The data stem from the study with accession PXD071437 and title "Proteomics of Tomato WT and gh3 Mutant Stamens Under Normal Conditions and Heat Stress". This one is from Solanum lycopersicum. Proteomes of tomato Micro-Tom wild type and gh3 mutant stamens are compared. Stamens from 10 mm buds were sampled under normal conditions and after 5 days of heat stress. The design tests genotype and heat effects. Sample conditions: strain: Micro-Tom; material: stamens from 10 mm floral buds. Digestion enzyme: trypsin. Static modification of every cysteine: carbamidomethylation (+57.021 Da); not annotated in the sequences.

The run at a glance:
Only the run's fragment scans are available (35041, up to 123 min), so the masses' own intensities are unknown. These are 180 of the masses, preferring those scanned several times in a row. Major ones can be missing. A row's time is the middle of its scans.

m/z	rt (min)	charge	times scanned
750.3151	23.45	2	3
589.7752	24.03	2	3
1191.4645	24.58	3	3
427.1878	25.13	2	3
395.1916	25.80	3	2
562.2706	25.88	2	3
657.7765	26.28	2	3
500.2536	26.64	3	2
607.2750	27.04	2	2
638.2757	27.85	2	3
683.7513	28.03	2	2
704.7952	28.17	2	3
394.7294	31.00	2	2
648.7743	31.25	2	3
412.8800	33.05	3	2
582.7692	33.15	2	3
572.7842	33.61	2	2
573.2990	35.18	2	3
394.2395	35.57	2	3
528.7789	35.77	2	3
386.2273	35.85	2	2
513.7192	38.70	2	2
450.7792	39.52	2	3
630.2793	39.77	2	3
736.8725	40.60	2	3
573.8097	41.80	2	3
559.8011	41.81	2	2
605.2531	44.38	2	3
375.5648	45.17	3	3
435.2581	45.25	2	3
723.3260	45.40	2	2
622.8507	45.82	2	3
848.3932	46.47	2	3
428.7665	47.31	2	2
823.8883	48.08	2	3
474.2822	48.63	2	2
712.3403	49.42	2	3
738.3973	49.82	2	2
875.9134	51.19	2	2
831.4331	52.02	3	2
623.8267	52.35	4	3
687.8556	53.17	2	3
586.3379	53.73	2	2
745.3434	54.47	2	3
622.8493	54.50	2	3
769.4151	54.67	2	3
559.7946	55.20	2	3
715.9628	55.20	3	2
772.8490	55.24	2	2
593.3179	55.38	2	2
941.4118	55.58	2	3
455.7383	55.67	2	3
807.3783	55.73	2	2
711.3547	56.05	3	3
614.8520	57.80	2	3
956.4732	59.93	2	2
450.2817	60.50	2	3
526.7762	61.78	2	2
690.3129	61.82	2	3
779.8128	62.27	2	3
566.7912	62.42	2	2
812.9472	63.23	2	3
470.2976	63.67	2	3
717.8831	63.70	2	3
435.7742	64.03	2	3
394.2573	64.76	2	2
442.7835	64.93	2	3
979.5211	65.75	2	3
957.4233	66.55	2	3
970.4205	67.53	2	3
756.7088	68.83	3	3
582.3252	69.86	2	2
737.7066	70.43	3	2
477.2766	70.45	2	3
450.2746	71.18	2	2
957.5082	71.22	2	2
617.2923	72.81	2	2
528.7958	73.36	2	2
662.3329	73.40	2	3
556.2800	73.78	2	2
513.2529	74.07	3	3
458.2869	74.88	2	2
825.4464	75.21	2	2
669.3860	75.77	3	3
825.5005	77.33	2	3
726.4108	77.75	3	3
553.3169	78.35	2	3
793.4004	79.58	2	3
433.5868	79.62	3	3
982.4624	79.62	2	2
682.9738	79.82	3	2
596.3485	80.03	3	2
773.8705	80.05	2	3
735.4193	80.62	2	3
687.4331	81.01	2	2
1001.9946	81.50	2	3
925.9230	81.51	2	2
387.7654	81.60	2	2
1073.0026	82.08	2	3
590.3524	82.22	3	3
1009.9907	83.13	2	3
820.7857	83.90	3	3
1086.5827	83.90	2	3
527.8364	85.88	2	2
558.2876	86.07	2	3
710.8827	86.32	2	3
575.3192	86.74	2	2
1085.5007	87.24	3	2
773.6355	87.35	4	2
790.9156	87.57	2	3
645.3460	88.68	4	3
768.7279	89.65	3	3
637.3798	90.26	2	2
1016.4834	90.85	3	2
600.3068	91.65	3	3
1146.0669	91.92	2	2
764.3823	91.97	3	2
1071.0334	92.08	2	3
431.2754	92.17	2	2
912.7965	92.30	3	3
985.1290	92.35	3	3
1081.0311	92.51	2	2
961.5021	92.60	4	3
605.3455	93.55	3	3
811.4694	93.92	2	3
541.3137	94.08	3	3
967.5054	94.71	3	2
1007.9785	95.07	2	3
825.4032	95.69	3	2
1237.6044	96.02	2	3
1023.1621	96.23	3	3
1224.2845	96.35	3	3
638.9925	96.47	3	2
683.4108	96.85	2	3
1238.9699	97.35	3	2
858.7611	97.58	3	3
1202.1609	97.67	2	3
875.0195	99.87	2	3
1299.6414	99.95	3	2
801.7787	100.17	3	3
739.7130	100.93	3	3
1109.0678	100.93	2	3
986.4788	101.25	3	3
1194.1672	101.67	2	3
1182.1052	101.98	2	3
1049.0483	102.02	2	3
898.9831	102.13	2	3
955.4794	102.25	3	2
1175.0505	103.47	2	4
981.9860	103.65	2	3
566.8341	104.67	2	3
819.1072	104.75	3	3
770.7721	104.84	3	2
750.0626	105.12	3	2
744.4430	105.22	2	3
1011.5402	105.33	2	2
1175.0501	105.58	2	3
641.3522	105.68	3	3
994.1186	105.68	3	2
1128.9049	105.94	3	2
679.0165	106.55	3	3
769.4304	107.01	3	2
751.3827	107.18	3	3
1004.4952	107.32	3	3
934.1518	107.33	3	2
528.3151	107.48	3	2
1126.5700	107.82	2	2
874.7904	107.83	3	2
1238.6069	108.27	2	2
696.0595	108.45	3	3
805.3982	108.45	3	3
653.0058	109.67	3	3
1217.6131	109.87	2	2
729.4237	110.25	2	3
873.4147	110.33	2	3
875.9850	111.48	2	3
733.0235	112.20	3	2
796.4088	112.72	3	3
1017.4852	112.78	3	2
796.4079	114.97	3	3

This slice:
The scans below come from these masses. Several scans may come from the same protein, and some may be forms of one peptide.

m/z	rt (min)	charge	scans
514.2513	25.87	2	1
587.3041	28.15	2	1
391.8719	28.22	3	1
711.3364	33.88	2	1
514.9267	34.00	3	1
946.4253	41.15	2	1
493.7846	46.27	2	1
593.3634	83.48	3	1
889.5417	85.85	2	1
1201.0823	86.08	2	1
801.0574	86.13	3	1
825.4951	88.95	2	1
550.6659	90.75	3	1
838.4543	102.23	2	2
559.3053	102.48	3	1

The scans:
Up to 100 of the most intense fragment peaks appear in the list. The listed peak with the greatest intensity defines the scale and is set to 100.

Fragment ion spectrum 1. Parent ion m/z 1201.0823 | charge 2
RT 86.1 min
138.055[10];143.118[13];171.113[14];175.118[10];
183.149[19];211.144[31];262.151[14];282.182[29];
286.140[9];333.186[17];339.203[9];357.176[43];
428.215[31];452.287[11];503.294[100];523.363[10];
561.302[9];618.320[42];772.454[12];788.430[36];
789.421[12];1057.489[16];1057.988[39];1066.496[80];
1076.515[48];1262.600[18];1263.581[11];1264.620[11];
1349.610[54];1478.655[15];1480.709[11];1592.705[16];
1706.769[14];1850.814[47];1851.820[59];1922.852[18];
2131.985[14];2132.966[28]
Likeliest peptide: GLVPLAGSNNESWCQGLDGLASR (99%)
Identified fragments:
y5	503.294
y20^2+	1066.496
y17 isotope	1851.820
y12	1349.610
y10	1076.515
y17	1850.814
internal-DGLA	357.176
y6	618.320
y20-NH3^2+	1057.988
y8	788.430
internal-PL	211.144
internal-PLA	282.182
internal-PL-CO	183.149
y11	1262.600
y3	333.186
y14	1592.705
y20-H2O^2+	1057.489
y13	1478.655
y2	262.151
b2	171.113
y20	2131.985
y15	1706.769
a2	143.118
y1	175.118
internal-PLAG	339.203
internal-GLD	286.140

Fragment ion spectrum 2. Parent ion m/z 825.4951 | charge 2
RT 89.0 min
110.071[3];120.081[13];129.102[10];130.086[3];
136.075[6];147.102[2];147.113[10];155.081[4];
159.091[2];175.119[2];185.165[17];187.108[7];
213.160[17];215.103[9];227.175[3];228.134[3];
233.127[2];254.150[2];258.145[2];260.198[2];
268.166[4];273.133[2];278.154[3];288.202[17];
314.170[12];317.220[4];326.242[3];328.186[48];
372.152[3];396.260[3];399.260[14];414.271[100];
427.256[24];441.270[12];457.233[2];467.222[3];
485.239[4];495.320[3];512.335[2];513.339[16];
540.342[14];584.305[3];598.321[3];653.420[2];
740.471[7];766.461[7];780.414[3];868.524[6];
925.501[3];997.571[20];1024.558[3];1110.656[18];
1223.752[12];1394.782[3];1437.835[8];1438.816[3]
Likeliest peptide: IVDVLIEQNIVPGIK (50%); IVDVLLEQNIVPGIK (50%)
Mass alone cannot separate the I and L versions.
Identified fragments (first sequence):
y4	414.271
b3	328.186
b4	427.256
y9	997.571
y10	1110.656
b2	213.160
a2	185.165
y5	513.339
b5	540.342
a4	399.260
internal-DVLI	441.270
y11	1223.752
internal-VDV	314.170
y1	147.113
y1-H2O	129.102
internal-VD	215.103
y13	1437.835
y7	740.471
internal-VD-CO	187.108
y8	868.524
internal-PG	155.081
y3	317.220
internal-IEQN	485.239
internal-PGI	268.166
y4-H2O	396.260
internal-LI	227.175
internal-EQN	372.152
y1-NH3	130.086
b9	1024.558
internal-NI	228.134
b6	653.420
y2	260.198
internal-VPG	254.150

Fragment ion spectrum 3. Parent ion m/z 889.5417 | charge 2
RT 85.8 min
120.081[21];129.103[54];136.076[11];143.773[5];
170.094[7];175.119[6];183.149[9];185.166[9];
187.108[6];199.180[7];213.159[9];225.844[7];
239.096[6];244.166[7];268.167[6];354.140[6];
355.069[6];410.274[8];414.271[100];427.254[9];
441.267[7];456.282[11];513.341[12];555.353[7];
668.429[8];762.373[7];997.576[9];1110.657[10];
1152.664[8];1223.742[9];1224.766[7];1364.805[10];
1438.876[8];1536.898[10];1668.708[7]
Likeliest peptide: KIVDVLIEQNIVPGIK (50%); KIVDVLLEQNIVPGIK (50%)
Mass alone cannot separate the I and L versions.
Identified fragments (first sequence):
y4	414.271
y1-H2O	129.103
y5	513.341
b4	456.282
y10	1110.657
b12	1364.805
y14	1536.898
y11	1223.742
internal-IV-CO	185.166
internal-IV	213.159
y9	997.576
internal-IVDV	427.254
b10	1152.664
b6	668.429
b5	555.353
internal-PGI	268.167

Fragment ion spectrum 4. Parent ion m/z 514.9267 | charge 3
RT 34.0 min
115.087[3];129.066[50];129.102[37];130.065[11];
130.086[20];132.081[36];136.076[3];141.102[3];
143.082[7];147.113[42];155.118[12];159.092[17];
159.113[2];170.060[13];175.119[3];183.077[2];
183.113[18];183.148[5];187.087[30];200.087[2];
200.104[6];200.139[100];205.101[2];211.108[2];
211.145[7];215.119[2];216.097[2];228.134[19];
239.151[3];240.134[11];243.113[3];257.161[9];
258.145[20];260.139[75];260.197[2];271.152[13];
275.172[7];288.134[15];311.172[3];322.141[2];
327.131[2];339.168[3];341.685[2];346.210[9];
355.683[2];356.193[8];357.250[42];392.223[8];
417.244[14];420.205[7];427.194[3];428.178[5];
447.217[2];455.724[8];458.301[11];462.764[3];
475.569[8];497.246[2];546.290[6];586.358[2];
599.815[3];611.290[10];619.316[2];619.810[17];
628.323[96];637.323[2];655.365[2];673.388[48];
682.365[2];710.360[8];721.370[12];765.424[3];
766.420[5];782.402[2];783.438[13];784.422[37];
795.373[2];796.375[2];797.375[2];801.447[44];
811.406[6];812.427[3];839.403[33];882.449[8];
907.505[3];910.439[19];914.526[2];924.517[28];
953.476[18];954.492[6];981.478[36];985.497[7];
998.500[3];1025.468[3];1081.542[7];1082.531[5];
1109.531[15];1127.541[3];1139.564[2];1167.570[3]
Likeliest peptide: TWGGRPENVEAAQK (99%)
Identified fragments:
y12^2+	628.323
a2	260.139
y1	147.113
y1-H2O	129.102
y2-NH3	258.145
y1-NH3	130.086
imm(W)	159.092
y12-NH3^2+	619.810
b2	288.134
y4	417.244
internal-GGR	271.152
y13^2+	721.370
y3	346.210
y2-H2O	257.161
y2	275.172
y9	985.497
y5	546.290
y11^2+	599.815
y12-H2O^2+	619.316
b6-H2O	637.323
internal-RPEN	497.246

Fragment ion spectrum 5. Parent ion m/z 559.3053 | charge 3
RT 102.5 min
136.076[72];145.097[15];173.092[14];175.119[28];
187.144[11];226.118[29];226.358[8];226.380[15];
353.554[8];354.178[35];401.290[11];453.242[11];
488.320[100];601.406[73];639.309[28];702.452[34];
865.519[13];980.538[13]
Likeliest peptide: ATPQQVADYTLSLLR (99%)
Identified fragments:
y4	488.320
y5	601.406
imm(Y)	136.076
internal-PQQ	354.178
y6	702.452
internal-PQ	226.118
y1	175.119
internal-PQQVAD	639.309
a2	145.097
b2	173.092
y7	865.519
y8	980.538
y3	401.290

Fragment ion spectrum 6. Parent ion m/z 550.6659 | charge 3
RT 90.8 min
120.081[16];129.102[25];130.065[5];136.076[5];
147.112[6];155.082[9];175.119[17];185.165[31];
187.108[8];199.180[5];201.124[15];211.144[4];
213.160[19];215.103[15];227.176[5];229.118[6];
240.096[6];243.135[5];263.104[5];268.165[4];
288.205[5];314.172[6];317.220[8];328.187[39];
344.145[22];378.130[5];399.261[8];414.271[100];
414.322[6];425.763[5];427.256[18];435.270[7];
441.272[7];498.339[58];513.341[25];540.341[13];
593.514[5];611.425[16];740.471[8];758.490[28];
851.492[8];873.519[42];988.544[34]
Likeliest peptide: IVDVLIEQNIVPGIK (50%); IVDVLLEQNIVPGIK (50%)
Mass alone cannot separate the I and L versions.
Identified fragments (first sequence):
y4	414.271
b3	328.187
a2	185.165
y5	513.341
y1-H2O	129.102
b2	213.160
b4	427.256
internal-VD	215.103
b5	540.341
internal-PG	155.082
y7	740.471
y8-NH3	851.492
a4	399.261
internal-VD-CO	187.108
y3	317.220
internal-DVLI	441.272
y1	147.112
internal-VDV	314.172
internal-LI	227.176
internal-LI-CO	199.180
internal-IE	243.135
internal-PGI	268.165
Likely also present: IDDFLPILR [z=2] - y1 175.119, b2 229.118, y2 288.205, b3 344.145, y4 498.339, y5 611.425, y6 758.490, y7 873.519, y8 988.544

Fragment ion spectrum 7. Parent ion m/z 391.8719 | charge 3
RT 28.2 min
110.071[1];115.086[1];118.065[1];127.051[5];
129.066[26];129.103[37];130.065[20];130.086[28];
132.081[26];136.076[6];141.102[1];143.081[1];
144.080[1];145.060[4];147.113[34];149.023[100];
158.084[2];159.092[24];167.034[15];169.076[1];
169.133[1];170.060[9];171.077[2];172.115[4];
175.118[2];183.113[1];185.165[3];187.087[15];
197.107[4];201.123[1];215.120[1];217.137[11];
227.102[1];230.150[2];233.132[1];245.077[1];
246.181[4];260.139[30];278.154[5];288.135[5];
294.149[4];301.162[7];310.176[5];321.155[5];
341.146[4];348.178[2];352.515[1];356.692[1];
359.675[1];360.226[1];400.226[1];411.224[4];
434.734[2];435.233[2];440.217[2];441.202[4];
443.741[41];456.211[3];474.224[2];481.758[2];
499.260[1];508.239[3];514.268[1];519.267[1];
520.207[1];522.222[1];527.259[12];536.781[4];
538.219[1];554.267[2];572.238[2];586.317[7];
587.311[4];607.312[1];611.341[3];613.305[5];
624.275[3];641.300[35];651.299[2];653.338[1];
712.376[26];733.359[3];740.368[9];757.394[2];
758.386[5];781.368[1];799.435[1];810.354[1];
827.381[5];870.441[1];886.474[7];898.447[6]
Likeliest peptide: TWSGRPENVK (99%)
Identified fragments:
y8^2+	443.741
y1-H2O	129.103
y1	147.113
a2	260.139
y1-NH3	130.086
imm(W)	159.092
y5	586.317
internal-SGR	301.162
y8	886.474
b2	288.135
y9^2+	536.781
internal-PEN	341.146
y2	246.181
y8-H2O^2+ isotope	435.233
y8-H2O^2+	434.734
internal-PENV	440.217
y7	799.435
y7^2+	400.226
y3	360.226

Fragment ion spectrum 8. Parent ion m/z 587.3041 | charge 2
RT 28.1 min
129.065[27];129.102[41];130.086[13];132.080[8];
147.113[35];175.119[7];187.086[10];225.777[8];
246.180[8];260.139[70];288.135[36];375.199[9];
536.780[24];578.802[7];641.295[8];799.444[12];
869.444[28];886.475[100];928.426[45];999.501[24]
The same neutral mass as scan 7, in a different charge state and at about the same time. Recurring here: that scan's b2, y1, y2, y7, y8 and y9^2+.
Likeliest peptide: TWSGRPENVK (99%)
Identified fragments:
y8	886.475
a2	260.139
b8	928.426
y1-H2O	129.102
b2	288.135
y1	147.113
y8-NH3	869.444
y9^2+	536.780
y1-NH3	130.086
y7	799.444
y2	246.180

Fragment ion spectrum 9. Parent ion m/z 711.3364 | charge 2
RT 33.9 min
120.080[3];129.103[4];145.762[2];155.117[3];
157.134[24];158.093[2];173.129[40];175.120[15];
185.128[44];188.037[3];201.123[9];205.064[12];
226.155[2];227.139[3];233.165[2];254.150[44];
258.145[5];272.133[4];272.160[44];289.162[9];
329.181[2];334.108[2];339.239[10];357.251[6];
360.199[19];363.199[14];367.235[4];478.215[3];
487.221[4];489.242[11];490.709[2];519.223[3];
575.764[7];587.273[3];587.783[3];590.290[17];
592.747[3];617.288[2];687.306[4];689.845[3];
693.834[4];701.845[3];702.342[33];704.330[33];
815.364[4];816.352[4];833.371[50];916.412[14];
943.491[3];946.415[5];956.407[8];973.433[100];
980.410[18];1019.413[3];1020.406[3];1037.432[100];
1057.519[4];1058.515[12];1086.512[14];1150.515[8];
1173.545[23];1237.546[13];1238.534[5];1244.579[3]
Likeliest peptide: LASIGM(+15.99)ENTEANR (99%)
Identified fragments:
y9-CH4SO	973.433
y9	1037.432
y7	833.371
b3	272.160
b2	185.128
b3-H2O	254.150
internal-SI-CO	173.129
y6	704.330
a2	157.134
y11-CH4SO	1173.545
y3	360.199
y8	980.410
y5	590.290
y1	175.120
y10-CH4SO	1086.512
b9-NH3	916.412
y11	1237.546
internal-GM(+15.99)	205.064
y4	489.242
internal-SI	201.123
y2	289.162
y10	1150.515
y10^2+	575.764
internal-SIG	258.145
y9-CH4SO^2+	487.221
y7-NH3	816.352
y6-NH3	687.306
b8-NH3	815.364
b4-H2O	367.235
y2-NH3	272.133
y9-NH3	1020.406
y12-CH4SO	1244.579
y9^2+	519.223
y9-H2O	1019.413
internal-GM(+15.99)E	334.108
y8^2+	490.709
internal-ASIG	329.181
y1-NH3	158.093

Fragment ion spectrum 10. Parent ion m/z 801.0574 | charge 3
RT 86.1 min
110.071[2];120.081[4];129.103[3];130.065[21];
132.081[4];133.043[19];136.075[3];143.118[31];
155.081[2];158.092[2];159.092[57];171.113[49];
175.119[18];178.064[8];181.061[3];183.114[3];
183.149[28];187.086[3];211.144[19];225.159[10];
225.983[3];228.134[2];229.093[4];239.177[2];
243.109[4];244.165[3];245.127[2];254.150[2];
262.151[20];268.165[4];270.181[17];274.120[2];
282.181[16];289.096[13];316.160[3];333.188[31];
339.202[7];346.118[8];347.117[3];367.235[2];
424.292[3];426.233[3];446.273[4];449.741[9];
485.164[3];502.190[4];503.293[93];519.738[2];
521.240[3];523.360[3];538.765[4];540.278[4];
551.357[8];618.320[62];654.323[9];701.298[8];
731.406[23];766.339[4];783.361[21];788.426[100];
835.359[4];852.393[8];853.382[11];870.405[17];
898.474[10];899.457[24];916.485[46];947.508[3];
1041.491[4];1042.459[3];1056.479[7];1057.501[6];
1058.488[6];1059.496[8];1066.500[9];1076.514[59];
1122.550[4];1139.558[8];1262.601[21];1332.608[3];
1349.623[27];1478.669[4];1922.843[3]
The same neutral mass as scan 1, in a different charge state and at about the same time. Shared peaks include that scan's y5, y6, y8, y10, y11, y12, y13 and y20^2+.
Likeliest peptide: GLVPLAGSNNESWCQGLDGLASR (99%)
Identified fragments:
y8	788.426
y5	503.293
y6	618.320
y10	1076.514
imm(W)	159.092
b2	171.113
y9	916.485
a2	143.118
y3	333.188
internal-PL-CO	183.149
y12	1349.623
y9-NH3	899.457
y7	731.406
y11	1262.601
y2	262.151
imm(C(cam))	133.043
internal-PL	211.144
y1	175.119
b3	270.181
internal-PLA	282.181
internal-CQ	289.096
y9-H2O	898.474
y9-H2O^2+	449.741
y20^2+	1066.500
internal-CQG	346.118
y10-NH3	1059.496
b12	1139.558
b6	551.357
internal-PLAG	339.202
y10^2+	538.765
b12-NH3	1122.550
y4	446.273
y13	1478.669
internal-PLAGSN	540.278
internal-NN	229.093
a6	523.360
y12-NH3	1332.608
y3-NH3	316.160
internal-WC	347.117
internal-PLAGS	426.233
b4	367.235
y2-NH3	245.127
internal-SW	274.120
y1-NH3	158.092

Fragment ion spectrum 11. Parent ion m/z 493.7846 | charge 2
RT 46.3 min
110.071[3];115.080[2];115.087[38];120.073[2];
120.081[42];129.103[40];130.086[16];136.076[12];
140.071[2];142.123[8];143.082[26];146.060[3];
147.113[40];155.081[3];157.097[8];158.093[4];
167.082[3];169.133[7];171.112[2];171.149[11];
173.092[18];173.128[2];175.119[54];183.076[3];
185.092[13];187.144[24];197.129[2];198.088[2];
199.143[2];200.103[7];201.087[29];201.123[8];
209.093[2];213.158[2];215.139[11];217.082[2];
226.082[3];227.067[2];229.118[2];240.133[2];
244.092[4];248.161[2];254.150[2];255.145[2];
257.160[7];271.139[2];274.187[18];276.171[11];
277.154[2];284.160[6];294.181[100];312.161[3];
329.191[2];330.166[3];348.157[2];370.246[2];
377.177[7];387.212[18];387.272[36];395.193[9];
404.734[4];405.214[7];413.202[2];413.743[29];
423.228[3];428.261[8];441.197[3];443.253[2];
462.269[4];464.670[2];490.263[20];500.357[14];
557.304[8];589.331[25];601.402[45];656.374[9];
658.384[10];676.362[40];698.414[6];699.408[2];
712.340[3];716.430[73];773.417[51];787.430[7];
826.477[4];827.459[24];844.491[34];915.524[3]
Likeliest peptide: AAQDTLLVR (99%)
Identified fragments:
y6	716.430
y1	175.119
y5	601.402
a2	115.087
y3	387.272
y7	844.491
y7-H2O^2+	413.743
b2	143.082
y7-NH3	827.459
y2	274.187
y4	500.357
y2-NH3	257.160
y6-H2O	698.414
y1-NH3	158.093
y7-H2O	826.477
internal-DTL	330.166
y8	915.524
y6-NH3	699.408
y3-NH3	370.246
internal-DTLL	443.253
b3	271.139

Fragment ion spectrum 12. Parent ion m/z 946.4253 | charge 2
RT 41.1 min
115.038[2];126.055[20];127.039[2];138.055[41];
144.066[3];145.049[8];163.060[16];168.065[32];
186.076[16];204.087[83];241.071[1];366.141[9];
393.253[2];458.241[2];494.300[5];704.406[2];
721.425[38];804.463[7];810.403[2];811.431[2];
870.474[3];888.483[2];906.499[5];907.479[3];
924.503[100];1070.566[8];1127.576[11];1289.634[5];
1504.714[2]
Likeliest peptide: unidentified

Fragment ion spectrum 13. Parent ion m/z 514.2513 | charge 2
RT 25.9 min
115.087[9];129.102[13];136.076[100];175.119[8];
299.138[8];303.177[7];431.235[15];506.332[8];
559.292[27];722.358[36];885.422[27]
Likeliest peptide: AAYYQQGAR (99%)
Identified fragments:
imm(Y)	136.076
y6	722.358
y5	559.292
y7	885.422
y4	431.235
a2	115.087
y1	175.119
y3	303.177

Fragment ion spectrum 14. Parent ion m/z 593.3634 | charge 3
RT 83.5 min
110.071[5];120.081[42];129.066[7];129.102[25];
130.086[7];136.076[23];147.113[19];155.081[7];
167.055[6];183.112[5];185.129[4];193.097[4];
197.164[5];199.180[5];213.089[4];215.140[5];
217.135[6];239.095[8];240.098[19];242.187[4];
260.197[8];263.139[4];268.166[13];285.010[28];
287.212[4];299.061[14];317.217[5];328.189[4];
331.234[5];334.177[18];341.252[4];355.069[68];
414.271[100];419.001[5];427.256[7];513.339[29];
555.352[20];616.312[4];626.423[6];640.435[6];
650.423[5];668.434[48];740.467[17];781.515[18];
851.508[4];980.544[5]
Likeliest peptide: KIVDVLIEQNIVPGIK (50%); KIVDVLLEQNIVPGIK (50%)
Mass alone cannot separate the I and L versions.
Identified fragments (first sequence):
y4	414.271
b6	668.434
y5	513.339
y1-H2O	129.102
b5	555.352
y1	147.113
b7	781.515
y7	740.467
internal-PGI	268.166
y2	260.197
internal-IVDV	427.256
y1-NH3	130.086
internal-PG	155.081
y6	626.423
a6	640.435
y3	317.217
y9-NH3	980.544
b6-H2O	650.423
b2	242.187
internal-IVD	328.189
b3	341.252

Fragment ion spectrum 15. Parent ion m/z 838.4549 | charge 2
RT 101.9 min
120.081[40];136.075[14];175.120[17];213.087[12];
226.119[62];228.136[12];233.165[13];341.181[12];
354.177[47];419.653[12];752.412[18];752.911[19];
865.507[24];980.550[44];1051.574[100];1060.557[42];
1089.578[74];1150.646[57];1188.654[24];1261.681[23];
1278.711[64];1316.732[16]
The same neutral mass as scan 5, at another charge. Shared peaks include that scan's y1, y7 and y8.
Likeliest peptide: ATPQQVADYTLSLLR (99%)
Identified fragments:
y9	1051.574
y11	1278.711
internal-PQ	226.119
y10	1150.646
internal-PQQ	354.177
y8	980.550
y7	865.507
y11-NH3	1261.681
y13^2+ isotope	752.911
y13^2+	752.412
y1	175.120
imm(Y)	136.075
internal-QV	228.136

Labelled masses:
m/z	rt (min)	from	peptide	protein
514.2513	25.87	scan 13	AAYYQQGAR	FBA3
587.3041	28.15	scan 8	TWSGRPENVK	FBA3
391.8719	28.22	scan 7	TWSGRPENVK	FBA3
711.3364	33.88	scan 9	LASIGM(+15.99)ENTEANR	FBA3
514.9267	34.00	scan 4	TWGGRPENVEAAQK	a variant or close relative of FBA3
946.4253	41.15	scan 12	unlabelled	-
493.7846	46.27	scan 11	AAQDTLLVR	a variant or close relative of FBA3
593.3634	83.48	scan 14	KIVDVLIEQNIVPGIK (I or L uncertain)	a variant or close relative of FBA3
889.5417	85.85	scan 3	KIVDVLIEQNIVPGIK (I or L uncertain)	a variant or close relative of FBA3
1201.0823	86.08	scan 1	GLVPLAGSNNESWCQGLDGLASR	FBA3
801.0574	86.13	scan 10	GLVPLAGSNNESWCQGLDGLASR	FBA3
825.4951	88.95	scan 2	IVDVLIEQNIVPGIK (I or L uncertain)	a variant or close relative of FBA3
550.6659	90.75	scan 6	IVDVLIEQNIVPGIK (I or L uncertain)	a variant or close relative of FBA3
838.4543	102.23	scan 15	ATPQQVADYTLSLLR	FBA3
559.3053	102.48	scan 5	ATPQQVADYTLSLLR	FBA3

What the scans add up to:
- Scans 1, 2, 3, 4, 5, 6, 7, 8, 9, 10, 11, 13, 14 and 15: 9 peptides of Fructose-bisphosphate aldolase (FBA3, A0A3Q7F980) or of its close relatives.